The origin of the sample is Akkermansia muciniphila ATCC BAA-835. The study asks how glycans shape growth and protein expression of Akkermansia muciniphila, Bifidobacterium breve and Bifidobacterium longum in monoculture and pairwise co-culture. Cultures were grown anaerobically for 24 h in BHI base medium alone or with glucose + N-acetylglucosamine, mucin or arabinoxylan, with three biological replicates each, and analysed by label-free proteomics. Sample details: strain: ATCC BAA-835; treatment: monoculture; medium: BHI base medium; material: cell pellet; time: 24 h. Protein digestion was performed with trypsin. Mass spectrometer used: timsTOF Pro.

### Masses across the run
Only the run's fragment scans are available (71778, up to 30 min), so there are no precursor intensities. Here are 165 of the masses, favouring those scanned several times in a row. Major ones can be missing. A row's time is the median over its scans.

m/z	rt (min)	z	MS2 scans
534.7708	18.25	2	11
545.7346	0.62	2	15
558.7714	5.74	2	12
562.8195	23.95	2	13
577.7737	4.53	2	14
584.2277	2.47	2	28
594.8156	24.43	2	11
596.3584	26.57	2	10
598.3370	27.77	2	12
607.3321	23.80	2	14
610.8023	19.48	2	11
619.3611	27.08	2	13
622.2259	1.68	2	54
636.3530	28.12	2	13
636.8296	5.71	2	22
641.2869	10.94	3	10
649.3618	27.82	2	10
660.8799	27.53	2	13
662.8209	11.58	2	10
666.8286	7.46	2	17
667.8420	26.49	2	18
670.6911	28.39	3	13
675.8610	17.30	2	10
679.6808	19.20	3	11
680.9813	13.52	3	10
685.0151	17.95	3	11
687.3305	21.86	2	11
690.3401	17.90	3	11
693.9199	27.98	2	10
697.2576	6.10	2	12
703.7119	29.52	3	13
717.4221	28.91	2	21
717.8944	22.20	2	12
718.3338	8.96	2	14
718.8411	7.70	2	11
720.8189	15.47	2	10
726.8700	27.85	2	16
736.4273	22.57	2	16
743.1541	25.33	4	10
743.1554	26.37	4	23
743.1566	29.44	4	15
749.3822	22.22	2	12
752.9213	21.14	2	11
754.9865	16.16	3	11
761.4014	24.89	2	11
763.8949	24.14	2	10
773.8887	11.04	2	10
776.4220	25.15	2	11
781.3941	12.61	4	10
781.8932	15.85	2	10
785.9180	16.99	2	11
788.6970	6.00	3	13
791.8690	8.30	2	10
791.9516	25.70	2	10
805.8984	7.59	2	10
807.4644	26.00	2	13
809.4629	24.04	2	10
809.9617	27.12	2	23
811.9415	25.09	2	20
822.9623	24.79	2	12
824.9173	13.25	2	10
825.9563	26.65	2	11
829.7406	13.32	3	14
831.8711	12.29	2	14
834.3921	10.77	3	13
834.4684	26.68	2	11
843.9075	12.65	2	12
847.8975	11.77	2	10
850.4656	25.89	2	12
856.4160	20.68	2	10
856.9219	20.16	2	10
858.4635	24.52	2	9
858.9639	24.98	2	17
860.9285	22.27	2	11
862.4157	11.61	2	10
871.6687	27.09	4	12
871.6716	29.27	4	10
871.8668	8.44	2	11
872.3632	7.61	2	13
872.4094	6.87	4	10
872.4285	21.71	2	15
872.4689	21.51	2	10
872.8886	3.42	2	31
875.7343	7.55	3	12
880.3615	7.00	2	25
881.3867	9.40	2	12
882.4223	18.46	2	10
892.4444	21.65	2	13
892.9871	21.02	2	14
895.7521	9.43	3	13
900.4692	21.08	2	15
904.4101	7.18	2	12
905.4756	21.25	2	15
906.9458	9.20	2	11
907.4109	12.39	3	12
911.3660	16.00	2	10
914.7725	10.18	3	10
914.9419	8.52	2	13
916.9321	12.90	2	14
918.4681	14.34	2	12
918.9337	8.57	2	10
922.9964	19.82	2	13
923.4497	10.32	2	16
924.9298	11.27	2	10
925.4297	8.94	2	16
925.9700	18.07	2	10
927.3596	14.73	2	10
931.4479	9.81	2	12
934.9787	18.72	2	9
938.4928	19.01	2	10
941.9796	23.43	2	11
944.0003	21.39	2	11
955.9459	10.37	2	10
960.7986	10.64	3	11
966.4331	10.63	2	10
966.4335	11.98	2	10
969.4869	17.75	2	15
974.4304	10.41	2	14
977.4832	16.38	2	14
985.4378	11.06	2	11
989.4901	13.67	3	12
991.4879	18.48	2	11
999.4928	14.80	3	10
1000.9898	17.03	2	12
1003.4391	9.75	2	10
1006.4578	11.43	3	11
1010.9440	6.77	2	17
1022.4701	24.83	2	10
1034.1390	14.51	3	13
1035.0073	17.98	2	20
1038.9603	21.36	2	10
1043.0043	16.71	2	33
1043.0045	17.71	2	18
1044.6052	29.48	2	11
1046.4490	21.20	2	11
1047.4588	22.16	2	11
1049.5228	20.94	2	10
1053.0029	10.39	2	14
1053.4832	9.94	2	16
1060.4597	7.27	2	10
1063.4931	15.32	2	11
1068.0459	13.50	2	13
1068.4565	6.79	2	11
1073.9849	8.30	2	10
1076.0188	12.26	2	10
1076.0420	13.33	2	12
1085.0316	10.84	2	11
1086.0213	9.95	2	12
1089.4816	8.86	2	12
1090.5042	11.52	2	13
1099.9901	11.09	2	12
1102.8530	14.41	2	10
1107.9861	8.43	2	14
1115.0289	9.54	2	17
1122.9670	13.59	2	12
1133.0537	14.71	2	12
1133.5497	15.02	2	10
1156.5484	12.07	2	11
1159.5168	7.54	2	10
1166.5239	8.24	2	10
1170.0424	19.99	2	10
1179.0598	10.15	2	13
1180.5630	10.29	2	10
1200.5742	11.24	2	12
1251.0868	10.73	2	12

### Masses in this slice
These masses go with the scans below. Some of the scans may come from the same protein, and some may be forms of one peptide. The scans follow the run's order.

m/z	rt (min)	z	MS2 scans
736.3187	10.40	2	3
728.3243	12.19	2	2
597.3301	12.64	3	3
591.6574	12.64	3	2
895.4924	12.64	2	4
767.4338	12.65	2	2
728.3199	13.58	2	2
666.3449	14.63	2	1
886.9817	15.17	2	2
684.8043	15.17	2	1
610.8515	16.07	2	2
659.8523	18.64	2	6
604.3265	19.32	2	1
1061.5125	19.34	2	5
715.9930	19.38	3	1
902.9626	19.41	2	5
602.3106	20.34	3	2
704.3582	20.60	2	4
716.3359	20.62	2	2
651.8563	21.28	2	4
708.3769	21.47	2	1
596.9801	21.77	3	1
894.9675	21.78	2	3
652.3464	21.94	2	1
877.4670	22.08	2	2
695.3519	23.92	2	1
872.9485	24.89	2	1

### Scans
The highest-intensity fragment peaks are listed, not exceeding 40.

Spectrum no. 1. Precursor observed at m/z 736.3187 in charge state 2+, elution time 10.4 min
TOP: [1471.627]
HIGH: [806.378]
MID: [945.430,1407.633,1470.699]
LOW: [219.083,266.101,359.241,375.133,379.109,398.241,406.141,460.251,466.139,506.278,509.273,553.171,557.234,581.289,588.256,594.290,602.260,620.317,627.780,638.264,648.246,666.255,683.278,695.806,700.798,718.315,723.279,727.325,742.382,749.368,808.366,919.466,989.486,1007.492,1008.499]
Possible sequences:
* AM[Oxidation]C[Carbamidomethyl]SSIGENM[Oxidation]ALR - 0.99
From: Elongation factor Ts (tsf, B2UPX5)
Ion assignments: b2 219.083, y3 359.241, b3 379.109, b4 466.139, y4 506.278, b5 553.171, b6-CH4SO 602.260, y5 620.317, a6 638.264, b6-H2O 648.246, b6 666.255, y12^2 700.798, b7 723.279, precursor-H2O^2 727.325, y7-CH4SO 742.382, y6 749.368, y7 806.378, y8 919.466, y9-NH3 989.486, precursor 1471.627

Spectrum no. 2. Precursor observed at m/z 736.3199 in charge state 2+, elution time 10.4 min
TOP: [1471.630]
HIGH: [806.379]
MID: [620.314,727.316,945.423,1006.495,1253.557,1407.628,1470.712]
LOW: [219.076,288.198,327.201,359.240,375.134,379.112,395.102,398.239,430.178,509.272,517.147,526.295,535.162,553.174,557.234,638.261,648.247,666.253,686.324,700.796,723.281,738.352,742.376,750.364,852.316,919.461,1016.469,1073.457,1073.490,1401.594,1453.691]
Same precursor as scan 1 and at about the same time. Shared peaks include that scan's b5, b6, b7, y3, y5, y7, y8 and y12^2.
Possible sequences:
* AM[Oxidation]C[Carbamidomethyl]SSIGENM[Oxidation]ALR - 0.99
From: Elongation factor Ts (tsf, B2UPX5)
Ion assignments: b2 219.076, y2 288.198, y3 359.240, b3 379.112, internal-M[Oxidation]C[Carbamidomethyl]S 395.102, b5-H2O 535.162, b5 553.174, y5 620.314, a6 638.261, b6-H2O 648.247, b6 666.253, y12^2 700.796, b7 723.281, precursor-H2O^2 727.316, y7-CH4SO 742.376, y7 806.379, b8 852.316, y8 919.461, y9 1006.495, y11 1253.557, precursor 1471.630

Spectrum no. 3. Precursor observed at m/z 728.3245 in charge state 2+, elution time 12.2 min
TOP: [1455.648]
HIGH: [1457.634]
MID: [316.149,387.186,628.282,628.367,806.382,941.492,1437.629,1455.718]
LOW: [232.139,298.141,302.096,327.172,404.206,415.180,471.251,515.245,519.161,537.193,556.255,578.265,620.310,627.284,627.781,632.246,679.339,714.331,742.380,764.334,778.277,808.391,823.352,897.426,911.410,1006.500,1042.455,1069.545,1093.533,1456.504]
Possible sequences:
* AMC[Carbamidomethyl]SSIGENM[Oxidation]ALR - 0.90
From: Elongation factor Ts (tsf, B2UPX5)
Ion assignments: y11^2 627.284, y11^2 isotope 627.781, b6-H2O 632.246, y7-CH4SO 742.380, y7 806.382, y9 1006.500, y10 1093.533
Probably co-isolated: DSIAQPDTPPSSIK [z=2] - b3 316.149, b4 387.186, b5 515.245, y6 628.367, y9 941.492, y10 1069.545

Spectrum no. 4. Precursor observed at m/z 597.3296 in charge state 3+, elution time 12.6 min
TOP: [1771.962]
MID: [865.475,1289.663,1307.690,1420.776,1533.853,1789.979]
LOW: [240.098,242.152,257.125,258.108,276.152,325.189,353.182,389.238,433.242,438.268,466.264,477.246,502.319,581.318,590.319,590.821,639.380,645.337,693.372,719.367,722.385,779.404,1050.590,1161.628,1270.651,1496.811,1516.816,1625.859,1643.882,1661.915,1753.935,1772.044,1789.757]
Possible sequences:
* QQLIQEGKPEHLLEK - 0.99
From: Elongation factor Ts (tsf, B2UPX5)
Ion assignments: b2-NH3 240.098, b2 257.125, internal-QE 258.108, y2 276.152, b3-NH3 353.182, y3 389.238, y7^2 433.242, b4-NH3 466.264, internal-PEHL 477.246, y4 502.319, y10-H2O^2 581.318, y10^2 590.319, y10^2 isotope 590.821, y5 639.380, internal-PEHLLE 719.367, b6-H2O 722.385, b7-H2O 779.404, y7 865.475, y9 1050.590, y10-H2O 1161.628, b11-H2O 1270.651, y11 1307.690, y12 1420.776, b13-H2O 1496.811, y13 1533.853, b14-H2O 1625.859, b14 1643.882, y14 1661.915, precursor 1789.979

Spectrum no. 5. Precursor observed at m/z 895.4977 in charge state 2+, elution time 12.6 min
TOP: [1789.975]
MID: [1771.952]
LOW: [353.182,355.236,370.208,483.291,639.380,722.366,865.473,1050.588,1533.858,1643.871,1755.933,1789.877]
The same neutral mass as scan 4, at another charge and at about the same time. Recurring here: that scan's b14, y5, y7, y9 and y13.
Possible sequences:
* QQLIQEGKPEHLLEK - 0.90
From: Elongation factor Ts (tsf, B2UPX5)
Ion assignments: b3-NH3 353.182, b3 370.208, b4 483.291, y5 639.380, y7 865.473, y9 1050.588, y13 1533.858, b14 1643.871, precursor 1789.975

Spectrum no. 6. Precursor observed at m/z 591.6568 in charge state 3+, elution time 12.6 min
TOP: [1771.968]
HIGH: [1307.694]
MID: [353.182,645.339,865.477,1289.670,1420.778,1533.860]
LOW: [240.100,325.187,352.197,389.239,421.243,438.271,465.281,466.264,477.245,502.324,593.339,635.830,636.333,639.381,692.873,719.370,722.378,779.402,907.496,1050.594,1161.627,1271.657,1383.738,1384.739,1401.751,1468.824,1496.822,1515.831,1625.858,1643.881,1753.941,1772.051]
Against scan 4, this peptide measures about 17.02 Da lighter. The peaks in common include that scan's y3, y4, y5, y7, y9, y11, y12 and y13. Moved by the same mass: that scan's b2 to 240.100.
Possible sequences:
* [Gln->pyro-Glu]-QQLIQEGKPEHLLEK - 0.99
From: Elongation factor Ts (tsf, B2UPX5)
Ion assignments: b2 240.100, a3 325.187, b3 353.182, y3 389.239, a4 438.271, b4 466.264, internal-PEHL 477.245, y4 502.324, y5 639.381, y11-H2O^2 645.339, b12^2 692.873, internal-PEHLLE 719.370, y7 865.477, y9 1050.594, y10-H2O 1161.627, y11 1307.694, y12 1420.778, y13 1533.860

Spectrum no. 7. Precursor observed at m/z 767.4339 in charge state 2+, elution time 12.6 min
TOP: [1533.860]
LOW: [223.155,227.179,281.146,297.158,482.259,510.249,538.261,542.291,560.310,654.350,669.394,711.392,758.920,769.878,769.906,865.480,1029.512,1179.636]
Possible sequences:
* LIQEGKPEHLLEK - 0.85
From: Elongation factor Ts (tsf, B2UPX5)
Ion assignments: b2 227.179, y11^2 654.350, b6 669.394, precursor-NH3^2 758.920, y7 865.480, y10 1179.636, precursor 1533.860

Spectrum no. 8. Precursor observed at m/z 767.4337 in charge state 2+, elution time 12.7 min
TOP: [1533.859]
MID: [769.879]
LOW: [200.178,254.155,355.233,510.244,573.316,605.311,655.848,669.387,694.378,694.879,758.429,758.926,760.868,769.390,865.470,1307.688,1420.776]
Compared with scan 4, the neutral mass is about 256.11 Da lighter. Shared peaks include that scan's y7, y11 and y12.
Possible sequences:
* LIQEGKPEHLLEK - 0.99
From: Elongation factor Ts (tsf, B2UPX5)
Ion assignments: b3 355.233, b10^2 573.316, b6 669.387, b12^2 694.378, b12^2 isotope 694.879, precursor-H2O^2 758.429, precursor-NH3^2 758.926, y7 865.470, y11 1307.688, y12 1420.776, precursor 1533.859

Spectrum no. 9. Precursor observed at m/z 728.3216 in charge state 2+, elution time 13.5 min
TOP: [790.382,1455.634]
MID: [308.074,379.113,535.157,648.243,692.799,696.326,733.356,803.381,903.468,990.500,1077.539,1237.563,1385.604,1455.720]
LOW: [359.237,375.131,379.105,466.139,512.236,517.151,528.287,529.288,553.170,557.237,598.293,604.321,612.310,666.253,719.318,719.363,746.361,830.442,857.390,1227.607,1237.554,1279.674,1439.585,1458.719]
Against scan 1, this peptide measures about 15.99 Da lighter. Shared peaks include scan 1's b3, b4, b5, b6 and y3. Shifted by that mass, divided by the ion's charge: scan 1's y5 to 604.321, y7 to 790.382, y8 to 903.468, y12^2 to 692.799.
Possible sequences:
* AM[Oxidation]C[Carbamidomethyl]SSIGENMALR - 0.99
From: Elongation factor Ts (tsf, B2UPX5)
Ion assignments: y3 359.237, internal-ENM 375.131, b3 379.113, b4 466.139, b5-H2O 535.157, b5 553.170, y5 604.321, b6-H2O 648.243, b6 666.253, y12^2 692.799, precursor-H2O^2 719.318, y6 733.356, y7 790.382, y8 903.468, y9 990.500, y10 1077.539, y11 1237.563, precursor 1455.634

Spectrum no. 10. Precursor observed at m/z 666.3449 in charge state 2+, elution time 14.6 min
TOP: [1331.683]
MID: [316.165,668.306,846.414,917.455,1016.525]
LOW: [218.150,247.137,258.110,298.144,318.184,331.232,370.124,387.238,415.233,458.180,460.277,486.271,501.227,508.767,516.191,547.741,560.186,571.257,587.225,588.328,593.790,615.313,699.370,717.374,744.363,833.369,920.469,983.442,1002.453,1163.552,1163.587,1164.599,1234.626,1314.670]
Possible sequences:
* PAFVAEEQEIAK - 0.99
From: Elongation factor Ts (tsf, B2UPX5)
Ion assignments: y2 218.150, internal-EQ 258.110, b3 316.165, y3 331.232, a4 387.238, b4 415.233, y4 460.277, b5 486.271, y9^2 508.767, internal-EEQE 516.191, y5 588.328, b6 615.313, y6-H2O 699.370, y6 717.374, b7 744.363, y7 846.414, y8 917.455, b9-H2O 983.442, y9 1016.525, y10 1163.587, y11 1234.626, precursor 1331.683

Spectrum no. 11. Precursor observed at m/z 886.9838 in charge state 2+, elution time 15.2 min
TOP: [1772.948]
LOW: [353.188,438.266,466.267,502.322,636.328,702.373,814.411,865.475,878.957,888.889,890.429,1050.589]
Same neutral mass as scan 6, in a different charge state, but 3 min later. Shared peaks include that scan's b3, b4, y4, y7 and y9.
Possible sequences:
* [Gln->pyro-Glu]-QQLIQEGKPEHLLEK - 0.90
From: Elongation factor Ts (tsf, B2UPX5)
Ion assignments: b3 353.188, b4 466.267, y4 502.322, b11^2 636.328, y12-NH3^2 702.373, y7 865.475, y9 1050.589, precursor 1772.948

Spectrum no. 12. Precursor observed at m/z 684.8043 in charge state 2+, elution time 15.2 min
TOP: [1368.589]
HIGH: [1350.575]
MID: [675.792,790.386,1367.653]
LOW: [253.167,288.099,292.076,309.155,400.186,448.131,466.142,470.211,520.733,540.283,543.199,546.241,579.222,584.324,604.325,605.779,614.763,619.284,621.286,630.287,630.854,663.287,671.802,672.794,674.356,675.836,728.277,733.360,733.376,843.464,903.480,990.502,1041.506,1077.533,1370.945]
Compared with scan 9, the neutral mass is about 87.03 Da lighter. Recurring here: scan 9's y5, y6, y7, y8, y9 and y10. Shifted by that mass: scan 9's b3 to 292.076 (b2 here), b5 to 466.142 (b4 here), b6 to 579.222 (b5 here).
Possible sequences:
* MC[Carbamidomethyl]SSIGENMALR - 0.99
From: Elongation factor Ts (tsf, B2UPX5)
Ion assignments: b2 292.076, b4-H2O 448.131, b4 466.142, b5 579.222, y5 604.325, y11^2 619.284, precursor-H2O^2 675.792, y6 733.360, y7 790.386, y8 903.480, y9 990.502, y10 1077.533

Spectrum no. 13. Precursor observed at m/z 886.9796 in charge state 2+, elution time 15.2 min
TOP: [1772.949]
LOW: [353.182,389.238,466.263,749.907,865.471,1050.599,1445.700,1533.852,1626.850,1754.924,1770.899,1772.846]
The same neutral mass as scan 6, in a different charge state, but 3 min later. Recurring here: scan 6's b3, b4, y3, y7, y9 and y13.
Possible sequences:
* [Gln->pyro-Glu]-QQLIQEGKPEHLLEK - 0.90
From: Elongation factor Ts (tsf, B2UPX5)
Ion assignments: b3 353.182, y3 389.238, b4 466.263, y7 865.471, y9 1050.599, y13 1533.852, b14 1626.850, precursor 1772.949

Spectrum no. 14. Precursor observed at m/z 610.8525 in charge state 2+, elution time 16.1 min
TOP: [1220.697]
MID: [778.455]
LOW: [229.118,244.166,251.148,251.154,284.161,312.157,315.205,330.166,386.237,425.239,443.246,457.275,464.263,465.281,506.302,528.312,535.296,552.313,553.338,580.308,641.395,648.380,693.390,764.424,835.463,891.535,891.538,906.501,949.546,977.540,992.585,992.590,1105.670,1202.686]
Possible sequences:
* DLTLHIAAAAPK - 0.99
From: Elongation factor Ts (tsf, B2UPX5)
Ion assignments: b2 229.118, y2 244.166, internal-LH 251.148, b3-H2O 312.157, y3 315.205, b3 330.166, y4 386.237, b4-H2O 425.239, b4 443.246, y5 457.275, internal-LTLH 465.281, y6 528.312, a5 552.313, y11^2 553.338, b5 580.308, y7 641.395, b6 693.390, b7 764.424, y8 778.455, b8 835.463, y9 891.538, b9 906.501, a10 949.546, b10 977.540, y10 992.590, y11 1105.670, precursor 1220.697

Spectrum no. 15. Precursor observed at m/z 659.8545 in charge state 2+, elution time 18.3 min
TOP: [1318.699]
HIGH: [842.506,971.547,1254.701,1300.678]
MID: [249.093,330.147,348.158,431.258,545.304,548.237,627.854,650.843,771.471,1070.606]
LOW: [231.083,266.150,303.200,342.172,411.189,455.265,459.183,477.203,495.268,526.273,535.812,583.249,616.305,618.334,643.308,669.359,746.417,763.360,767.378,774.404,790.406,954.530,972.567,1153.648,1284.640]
Possible sequences:
* M[Oxidation]TVEALLNQVGK - 0.99
From: Elongation factor Ts (tsf, B2UPX5)
Ion assignments: b2-H2O 231.083, b2 249.093, y3 303.200, b3-H2O 330.147, b3 348.158, y4 431.258, b4-H2O 459.183, b4 477.203, y10^2 535.812, y5 545.304, b5 548.237, precursor-CH4SO^2 627.854, b6-H2O 643.308, precursor-H2O^2 650.843, y7 771.471, b7 774.404, y8 842.506, y9-NH3 954.530, y9 971.547, y10 1070.606, y11-H2O 1153.648, precursor 1318.699

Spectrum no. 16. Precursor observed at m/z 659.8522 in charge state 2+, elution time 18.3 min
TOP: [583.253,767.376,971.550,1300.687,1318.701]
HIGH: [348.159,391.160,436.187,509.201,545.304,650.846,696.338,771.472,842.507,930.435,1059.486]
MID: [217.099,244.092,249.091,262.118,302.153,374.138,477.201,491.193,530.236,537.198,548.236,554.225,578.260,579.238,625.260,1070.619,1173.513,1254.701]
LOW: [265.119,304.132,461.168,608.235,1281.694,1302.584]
Same precursor as scan 15 and at about the same time. Recurring here: that scan's b3, b4, b5, y5, y7, y8, y9 and y10.
Possible sequences:
* M[Oxidation]TVEALLNQVGK - 0.90
From: Elongation factor Ts (tsf, B2UPX5)
Ion assignments: b2 249.091, b3 348.159, b4 477.201, y5 545.304, b5 548.236, precursor-H2O^2 650.846, y7 771.472, y8 842.507, y9 971.550, y10 1070.619, precursor 1318.701
Probably co-isolated: FNEYAIFC[Carbamidomethyl]EK [z=2] - b2 262.118, b3 391.160, y3 436.187, b4 554.225, y4 583.253, b5 625.260, y5 696.338, y6 767.376, y7 930.435, y8 1059.486

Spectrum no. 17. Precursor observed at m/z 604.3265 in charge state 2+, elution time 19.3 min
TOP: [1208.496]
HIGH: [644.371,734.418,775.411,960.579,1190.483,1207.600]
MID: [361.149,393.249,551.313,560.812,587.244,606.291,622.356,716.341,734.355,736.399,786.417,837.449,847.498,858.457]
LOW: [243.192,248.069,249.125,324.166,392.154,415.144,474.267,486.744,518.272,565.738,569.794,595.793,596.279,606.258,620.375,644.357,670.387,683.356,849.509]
Possible sequences:
* SC[Carbamidomethyl]LLNQVFVK - 0.99
From: Elongation factor Ts (tsf, B2UPX5)
Ion assignments: b2 248.069, b3 361.149, y3 393.249, internal-QVFV 474.267, y9^2 560.812, y5 620.375, b6 716.341, y6 734.418, y7 847.498, y8 960.579

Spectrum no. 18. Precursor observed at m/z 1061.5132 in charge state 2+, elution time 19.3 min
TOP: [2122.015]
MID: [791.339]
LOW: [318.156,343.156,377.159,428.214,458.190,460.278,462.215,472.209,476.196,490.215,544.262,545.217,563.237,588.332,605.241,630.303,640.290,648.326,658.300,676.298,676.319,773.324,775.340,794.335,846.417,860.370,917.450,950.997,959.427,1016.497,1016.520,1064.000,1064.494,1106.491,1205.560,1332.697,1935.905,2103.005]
Compared with scan 10, this peptide measures about 790.34 Da heavier. The peaks in common include that scan's y4, y5, y7, y8 and y9. Shifted by that mass: scan 10's b3 to 1106.491 (b11 here), b4 to 1205.560 (b12 here).
Possible sequences:
* SVSSDSLDPAFVAEEQEIAK - 0.99
From: Elongation factor Ts (tsf, B2UPX5)
Ion assignments: b4-H2O 343.156, b5-H2O 458.190, y4 460.278, b5 476.196, b6-H2O 545.217, y5 588.332, b7-H2O 658.300, b7 676.319, b8-H2O 773.324, b8 791.339, y7 846.417, y8 917.450, b10 959.427, y9 1016.520, b11 1106.491, b12 1205.560, y18 1935.905, precursor 2122.015

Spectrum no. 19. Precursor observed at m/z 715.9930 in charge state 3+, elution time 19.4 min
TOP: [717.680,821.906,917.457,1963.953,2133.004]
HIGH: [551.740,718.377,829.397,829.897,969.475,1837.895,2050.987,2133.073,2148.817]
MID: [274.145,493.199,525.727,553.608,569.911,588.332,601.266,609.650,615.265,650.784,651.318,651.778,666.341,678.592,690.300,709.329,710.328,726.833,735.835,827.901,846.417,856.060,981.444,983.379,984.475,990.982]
Possible sequences:
* SVSSDSLDPAFVAEEQEIAK plus an aluminium ion in place of three protons (+23.958 Da), site not determined - 0.40
From: Elongation factor Ts (tsf, B2UPX5), if the peptide is right
Ion assignments: y5 588.332, y12^2 666.341, precursor-NH3^3 710.328, y13-H2O^2 726.833, y13^2 735.835, y7-NH3 829.397, y7 846.417, y8 917.457, b10 983.379

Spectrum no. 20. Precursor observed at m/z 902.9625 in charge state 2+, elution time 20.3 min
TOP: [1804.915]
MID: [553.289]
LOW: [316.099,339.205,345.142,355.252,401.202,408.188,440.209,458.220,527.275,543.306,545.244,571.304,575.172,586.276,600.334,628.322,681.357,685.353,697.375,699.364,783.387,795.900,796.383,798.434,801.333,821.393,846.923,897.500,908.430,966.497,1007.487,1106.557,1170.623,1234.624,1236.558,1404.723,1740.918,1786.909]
Possible sequences:
* LTADGIGAVVSYIHM[Oxidation]GGK - 0.99
From: Elongation factor Ts (tsf, B2UPX5)
Ion assignments: b4 401.202, y4 408.188, b5-H2O 440.209, b5 458.220, y5 545.244, b6-H2O 553.289, b6 571.304, a7 600.334, b7 628.322, b8-H2O 681.357, b8 699.364, y16^2 795.900, b9 798.434, y7 821.393, b10 897.500, y8 908.430, y9 1007.487, y10 1106.557, y12-CH4SO 1170.623, y12 1234.624, y14 1404.723, precursor 1804.915

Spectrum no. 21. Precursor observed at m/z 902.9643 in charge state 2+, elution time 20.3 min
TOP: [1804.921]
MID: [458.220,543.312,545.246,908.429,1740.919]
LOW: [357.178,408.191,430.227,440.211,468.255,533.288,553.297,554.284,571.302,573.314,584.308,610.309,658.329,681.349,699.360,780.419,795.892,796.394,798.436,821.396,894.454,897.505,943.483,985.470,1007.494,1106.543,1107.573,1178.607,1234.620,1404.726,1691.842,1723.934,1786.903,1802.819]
Same precursor as scan 20 and at about the same time. Recurring here: scan 20's y4, y5, y7, y8, y9, y12, y14 and y16^2.
Possible sequences:
* LTADGIGAVVSYIHM[Oxidation]GGK - 0.99
From: Elongation factor Ts (tsf, B2UPX5)
Ion assignments: internal-ADGI 357.178, y4 408.191, a5 430.227, b5-H2O 440.211, b5 458.220, a6 543.312, y5 545.246, b6-H2O 553.297, b6 571.302, b7-H2O 610.309, y6 658.329, b8-H2O 681.349, b8 699.360, b9-H2O 780.419, y16^2 795.892, y16^2 isotope 796.394, b9 798.436, y7 821.396, precursor-NH3^2 894.454, b10 897.505, y8 908.429, y9 1007.494, y12 1234.620, y14 1404.726, y17 1691.842, precursor 1804.921

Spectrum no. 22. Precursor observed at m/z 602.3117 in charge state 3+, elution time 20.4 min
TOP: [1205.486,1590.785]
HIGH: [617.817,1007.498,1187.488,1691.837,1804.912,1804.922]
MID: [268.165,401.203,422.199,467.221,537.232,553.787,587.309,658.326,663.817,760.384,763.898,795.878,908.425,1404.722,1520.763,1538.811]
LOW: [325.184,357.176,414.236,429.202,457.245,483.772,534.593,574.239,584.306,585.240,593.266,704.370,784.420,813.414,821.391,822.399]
The same neutral mass as scan 21, at another charge and at about the same time. Recurring here: that scan's y6, y7, y8, y9, y14 and y17.
Possible sequences:
* LTADGIGAVVSYIHM[Oxidation]GGK - 0.99
From: Elongation factor Ts (tsf, B2UPX5)
Ion assignments: b3-H2O 268.165, internal-ADGI 357.176, b4 401.203, y10^2 553.787, y12^2 617.817, y6 658.326, y15^2 760.384, b15-H2O^2 763.898, y7 821.391, y7 isotope 822.399, y8 908.425, y9 1007.498, y14 1404.722, y16 1590.785, y17 1691.837, precursor 1804.922

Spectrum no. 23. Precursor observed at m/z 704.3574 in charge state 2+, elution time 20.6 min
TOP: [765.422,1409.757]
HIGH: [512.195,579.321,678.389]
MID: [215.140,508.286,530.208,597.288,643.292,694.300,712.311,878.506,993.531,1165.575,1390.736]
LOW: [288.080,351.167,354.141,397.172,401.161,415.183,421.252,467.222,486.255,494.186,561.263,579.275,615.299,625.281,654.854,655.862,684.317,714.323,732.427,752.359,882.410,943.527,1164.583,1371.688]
Possible sequences:
* ELGDDISVASFVR - 0.99
From: Elongation factor Ts (tsf, B2UPX5)
Ion assignments: a2 215.140, internal-GDD 288.080, b4-H2O 397.172, b4 415.183, y3 421.252, y4 508.286, b5-H2O 512.195, b5 530.208, y5 579.321, a6 615.299, b6-H2O 625.281, b6 643.292, y6 678.389, b7-H2O 712.311, y7 765.422, y8 878.506, b9-H2O 882.410, y9 993.531, y11 1165.575

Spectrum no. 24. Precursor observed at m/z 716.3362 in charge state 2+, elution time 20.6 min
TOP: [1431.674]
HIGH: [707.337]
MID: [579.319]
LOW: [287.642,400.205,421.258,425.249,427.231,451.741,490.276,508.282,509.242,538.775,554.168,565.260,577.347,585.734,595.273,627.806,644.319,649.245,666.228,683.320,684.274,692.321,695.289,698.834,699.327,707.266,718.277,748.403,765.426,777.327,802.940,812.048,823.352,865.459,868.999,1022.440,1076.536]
Possible sequences: not identified

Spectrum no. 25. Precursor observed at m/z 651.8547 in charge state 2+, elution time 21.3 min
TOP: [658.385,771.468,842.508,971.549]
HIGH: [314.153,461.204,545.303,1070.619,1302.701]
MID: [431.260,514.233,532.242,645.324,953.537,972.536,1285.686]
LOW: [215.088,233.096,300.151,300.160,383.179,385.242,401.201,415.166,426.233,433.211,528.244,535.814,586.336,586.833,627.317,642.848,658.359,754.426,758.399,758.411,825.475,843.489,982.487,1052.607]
Compared with scan 16, this peptide measures about 16.00 Da lighter. Recurring here: scan 16's y5, y7, y8, y9 and y10. Moved by the same mass: that scan's b2 to 233.096, b4 to 461.204, b5 to 532.242.
Possible sequences:
* MTVEALLNQVGK - 0.99
From: Elongation factor Ts (tsf, B2UPX5)
Ion assignments: b2-H2O 215.088, b2 233.096, b3-H2O 314.153, internal-TVEA 401.201, y4 431.260, a4 433.211, b4 461.204, b5-H2O 514.233, b5 532.242, y10^2 535.814, y5 545.303, y11^2 586.336, y11^2 isotope 586.833, b6-H2O 627.317, precursor-H2O^2 642.848, b6 645.324, y6 658.385, b7 758.411, y7 771.468, y8-NH3 825.475, y8 842.508, y9-H2O 953.537, y9 971.549, y10-H2O 1052.607, y10 1070.619, precursor 1302.701

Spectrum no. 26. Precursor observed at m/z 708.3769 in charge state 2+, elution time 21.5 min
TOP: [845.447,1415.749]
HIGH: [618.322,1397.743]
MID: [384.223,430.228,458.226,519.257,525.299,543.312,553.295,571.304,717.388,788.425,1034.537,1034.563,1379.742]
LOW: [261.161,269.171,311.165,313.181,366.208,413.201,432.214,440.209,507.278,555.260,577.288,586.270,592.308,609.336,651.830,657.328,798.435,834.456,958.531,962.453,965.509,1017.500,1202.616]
Against scan 20, this peptide measures about 389.17 Da lighter. Shared peaks include scan 20's b5, b6 and b9. Moved by the same mass: scan 20's y8 to 519.257 (y4 here), y9 to 618.322 (y5 here), y10 to 717.388 (y6 here), y12 to 845.447 (y8 here).
Possible sequences:
* LTADGIGAVVSYIH - 0.99
From: Elongation factor Ts (tsf, B2UPX5)
Ion assignments: a5 430.228, b5-H2O 440.209, b5 458.226, y4 519.257, a6 543.312, b6-H2O 553.295, b6 571.304, y12-H2O^2 592.308, y5 618.322, y13^2 651.830, y6 717.388, y7 788.425, b9 798.435, y8 845.447, y9 958.531, precursor 1415.749

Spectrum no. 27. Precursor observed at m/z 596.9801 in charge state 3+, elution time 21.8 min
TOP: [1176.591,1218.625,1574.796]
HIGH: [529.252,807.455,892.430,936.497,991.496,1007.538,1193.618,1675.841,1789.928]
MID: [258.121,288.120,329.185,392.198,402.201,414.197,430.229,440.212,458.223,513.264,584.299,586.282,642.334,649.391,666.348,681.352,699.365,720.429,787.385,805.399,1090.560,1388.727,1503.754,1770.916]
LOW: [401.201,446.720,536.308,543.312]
Compared with scan 20, this peptide measures about 15.99 Da lighter. Recurring here: scan 20's b4, b5 and b8. Moved by the same mass: scan 20's y4 to 392.198, y5 to 529.252, y7 to 805.399, y8 to 892.430, y9 to 991.496.
Possible sequences:
* LTADGIGAVVSYIHMGGK - 0.99
From: Elongation factor Ts (tsf, B2UPX5)
Ion assignments: internal-TAD 288.120, y4 392.198, b4 401.201, a5 430.229, b5-H2O 440.212, y8^2 446.720, b5 458.223, y5 529.252, y6 642.334, b8-H2O 681.352, b8 699.365, y7 805.399, y8 892.430, y9 991.496, y10 1090.560, y12 1218.625, y14 1388.727, y15 1503.754, y16 1574.796, y17 1675.841
Probably co-isolated: WAESALEFLK [z=2] - b2 258.121, y4 536.308, y5 649.391, y6 720.429, y7 807.455, y8 936.497, y9 1007.538

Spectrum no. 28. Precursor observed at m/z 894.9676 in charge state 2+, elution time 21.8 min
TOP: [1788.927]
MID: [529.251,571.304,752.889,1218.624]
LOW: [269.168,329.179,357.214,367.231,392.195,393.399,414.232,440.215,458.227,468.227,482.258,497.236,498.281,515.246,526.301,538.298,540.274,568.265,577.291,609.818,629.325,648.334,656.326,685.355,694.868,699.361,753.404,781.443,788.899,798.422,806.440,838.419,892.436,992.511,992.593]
The same neutral mass as scan 27, in a different charge state and at about the same time. Recurring here: scan 27's b5, b8, y4, y5, y8 and y12.
Possible sequences:
* LTADGIGAVVSYIHMGGK - 0.99
From: Elongation factor Ts (tsf, B2UPX5)
Ion assignments: internal-AVVS 357.214, y4 392.195, b5-H2O 440.215, b5 458.227, y5 529.251, b6 571.304, y12^2 609.818, y14^2 694.868, b8 699.361, b9 798.422, y17^2 838.419, y8 892.436, y12 1218.624, precursor 1788.927

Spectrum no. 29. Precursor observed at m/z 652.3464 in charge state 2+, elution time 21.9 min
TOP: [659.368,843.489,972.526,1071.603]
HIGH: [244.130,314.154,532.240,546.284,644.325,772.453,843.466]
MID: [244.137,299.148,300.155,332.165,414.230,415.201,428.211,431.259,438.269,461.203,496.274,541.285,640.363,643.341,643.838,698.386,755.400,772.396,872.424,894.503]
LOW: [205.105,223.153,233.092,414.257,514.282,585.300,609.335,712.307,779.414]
Compared with scan 25, the neutral mass is about 0.98 Da heavier. The peaks in common include scan 25's b2, b4, b5 and y4. Shifted by that mass: that scan's y5 to 546.284, y6 to 659.368, y7 to 772.453, y8 to 843.489, y9 to 972.526.
Possible sequences:
* MTVEALLN[Deamidated]QVGK - 0.99
From: Elongation factor Ts (tsf, B2UPX5)
Ion assignments: b2 233.092, internal-VEA 300.155, b3-H2O 314.154, b3 332.165, y4-NH3 414.230, y4 431.259, b4 461.203, b5 532.240, y5 546.284, precursor-H2O^2 643.341, precursor-NH3^2 643.838, y6 659.368, y7 772.453, y8 843.489, y9 972.526, y10 1071.603

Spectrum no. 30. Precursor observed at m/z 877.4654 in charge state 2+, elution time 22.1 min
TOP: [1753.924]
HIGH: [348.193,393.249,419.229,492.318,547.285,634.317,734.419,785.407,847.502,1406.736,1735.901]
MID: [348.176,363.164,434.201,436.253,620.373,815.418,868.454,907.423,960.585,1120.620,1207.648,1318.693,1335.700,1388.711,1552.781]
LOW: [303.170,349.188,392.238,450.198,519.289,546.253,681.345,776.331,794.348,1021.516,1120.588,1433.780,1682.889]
Against scan 17, this peptide measures about 546.28 Da heavier. The peaks in common include scan 17's y3, y5, y6, y7 and y8. Shifted by that mass: that scan's b2 to 794.348 (b7 here).
Possible sequences:
* ALYAQSC[Carbamidomethyl]LLNQVFVK - 0.99
From: Elongation factor Ts (tsf, B2UPX5)
Ion assignments: b3 348.193, internal-YAQ 363.164, y3 393.249, b4 419.229, internal-YAQS 450.198, y4 492.318, a5 519.289, b5 547.285, y5 620.373, b6 634.317, y6 734.419, b7-H2O 776.331, y13^2 785.407, b7 794.348, y7 847.502, precursor-H2O^2 868.454, y8 960.585, y9 1120.620, y10 1207.648, y11 1335.700, y12 1406.736, y13-NH3 1552.781, y14 1682.889, precursor 1753.924

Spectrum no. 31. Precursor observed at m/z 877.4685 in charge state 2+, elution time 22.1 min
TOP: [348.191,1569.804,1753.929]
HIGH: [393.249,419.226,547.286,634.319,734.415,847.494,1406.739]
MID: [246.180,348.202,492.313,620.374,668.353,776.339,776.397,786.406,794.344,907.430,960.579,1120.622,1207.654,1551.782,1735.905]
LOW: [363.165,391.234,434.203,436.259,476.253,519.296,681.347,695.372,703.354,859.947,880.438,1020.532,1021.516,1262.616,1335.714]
Same precursor as scan 30 and at about the same time. The peaks in common include scan 30's y5, y6, y7, y8, y9, y10, y11 and y12.
Possible sequences:
* ALYAQSC[Carbamidomethyl]LLNQVFVK - 0.99
From: Elongation factor Ts (tsf, B2UPX5)
Ion assignments: y2 246.180, b3 348.191, internal-YAQ 363.165, a4 391.234, y3 393.249, b4 419.226, y4 492.313, b5 547.286, y5 620.374, b6 634.319, y11^2 668.353, y12-NH3^2 695.372, y6 734.415, b7-H2O 776.339, y13-H2O^2 776.397, b7 794.344, y7 847.494, b8 907.430, y8 960.579, b9 1020.532, y9 1120.622, y10 1207.654, b11 1262.616, y11 1335.714, y12 1406.739, y13-H2O 1551.782, y13 1569.804, precursor 1753.929

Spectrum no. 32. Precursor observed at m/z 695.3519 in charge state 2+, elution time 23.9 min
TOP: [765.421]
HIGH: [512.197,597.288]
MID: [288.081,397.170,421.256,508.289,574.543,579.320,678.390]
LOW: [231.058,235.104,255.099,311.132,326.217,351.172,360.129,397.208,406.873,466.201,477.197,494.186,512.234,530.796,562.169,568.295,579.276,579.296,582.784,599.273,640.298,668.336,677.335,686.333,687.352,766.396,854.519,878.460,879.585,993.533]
Relative to scan 23, this peptide measures about 18.01 Da lighter. The peaks in common include scan 23's y3, y4, y5, y6, y7 and y9. Shifted by that mass: that scan's b4 to 397.170, b5 to 512.197.
Possible sequences:
* [Glu->pyro-Glu]-ELGDDISVASFVR - 0.75
From: Elongation factor Ts (tsf, B2UPX5), if the peptide is right
Ion assignments: internal-DD 231.058, internal-GDD 288.081, b4 397.170, y3 421.256, b5-H2O 494.186, y4 508.289, b5 512.197, y5 579.320, y6 678.390, y7 765.421, y9 993.533

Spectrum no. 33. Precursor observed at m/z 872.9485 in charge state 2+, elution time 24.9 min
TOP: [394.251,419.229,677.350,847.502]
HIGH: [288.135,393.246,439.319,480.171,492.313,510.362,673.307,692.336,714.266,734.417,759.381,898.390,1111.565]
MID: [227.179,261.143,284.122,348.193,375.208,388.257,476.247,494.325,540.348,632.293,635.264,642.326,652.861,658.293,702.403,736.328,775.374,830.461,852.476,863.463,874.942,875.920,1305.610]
Compared with scan 30, the neutral mass is about 9.03 Da lighter. Shared peaks include that scan's b3, b4, y3, y4, y6 and y7. Shifted by that mass: scan 30's y9 to 1111.565.
Possible sequences:
* ALYAQSC[Trioxidation]LLNQVFVK - 0.90
From: Elongation factor Ts (tsf, B2UPX5)
Ion assignments: b3 348.193, y3 393.246, b4 419.229, internal-LYAQ 476.247, internal-QSC[Trioxidation]L 480.171, y4 492.313, y6 734.417, y7-NH3 830.461, y7 847.502, b8 898.390, y9 1111.565

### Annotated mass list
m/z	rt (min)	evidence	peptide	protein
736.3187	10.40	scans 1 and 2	AM[Oxidation]C[Carbamidomethyl]SSIGENM[Oxidation]ALR	tsf
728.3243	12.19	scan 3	AMC[Carbamidomethyl]SSIGENM[Oxidation]ALR	tsf
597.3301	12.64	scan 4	QQLIQEGKPEHLLEK	tsf
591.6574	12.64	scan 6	[Gln->pyro-Glu]-QQLIQEGKPEHLLEK	tsf
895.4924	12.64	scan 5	QQLIQEGKPEHLLEK	tsf
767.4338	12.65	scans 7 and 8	LIQEGKPEHLLEK	tsf
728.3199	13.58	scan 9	AM[Oxidation]C[Carbamidomethyl]SSIGENMALR	tsf
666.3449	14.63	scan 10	PAFVAEEQEIAK	tsf
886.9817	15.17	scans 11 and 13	[Gln->pyro-Glu]-QQLIQEGKPEHLLEK	tsf
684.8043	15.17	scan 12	MC[Carbamidomethyl]SSIGENMALR	tsf
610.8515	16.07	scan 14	DLTLHIAAAAPK	tsf
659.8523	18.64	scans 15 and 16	M[Oxidation]TVEALLNQVGK	tsf
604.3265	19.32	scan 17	SC[Carbamidomethyl]LLNQVFVK	tsf
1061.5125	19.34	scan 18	SVSSDSLDPAFVAEEQEIAK	tsf
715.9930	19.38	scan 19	SVSSDSLDPAFVAEEQEIAK with an aluminium ion in place of three protons (+23.958 Da); the site is not settled (only a guess)	tsf, if the peptide is right
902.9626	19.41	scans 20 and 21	LTADGIGAVVSYIHM[Oxidation]GGK	tsf
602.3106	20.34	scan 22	LTADGIGAVVSYIHM[Oxidation]GGK	tsf
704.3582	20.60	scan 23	ELGDDISVASFVR	tsf
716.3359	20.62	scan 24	unassigned	-
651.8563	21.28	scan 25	MTVEALLNQVGK	tsf
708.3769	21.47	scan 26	LTADGIGAVVSYIH	tsf
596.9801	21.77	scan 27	LTADGIGAVVSYIHMGGK	tsf
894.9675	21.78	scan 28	LTADGIGAVVSYIHMGGK	tsf
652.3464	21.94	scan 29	MTVEALLN[Deamidated]QVGK	tsf
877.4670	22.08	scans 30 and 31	ALYAQSC[Carbamidomethyl]LLNQVFVK	tsf
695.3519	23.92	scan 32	[Glu->pyro-Glu]-ELGDDISVASFVR (uncertain)	tsf, if the peptide is right
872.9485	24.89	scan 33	ALYAQSC[Trioxidation]LLNQVFVK	tsf

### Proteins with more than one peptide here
- Scans 1, 2, 3, 4, 5, 6, 7, 8, 9, 10, 11, 12, 13, 14, 15, 16, 17, 18, 20, 21, 22, 23, 25, 26, 27, 28, 29, 30, 31 and 33: 13 peptides of Elongation factor Ts (tsf, B2UPX5). These scans cover residues 129-141, 146-163, 189-235, 243-257 and 263-287 of its 292 residues. Scans 19 and 32 may belong here too.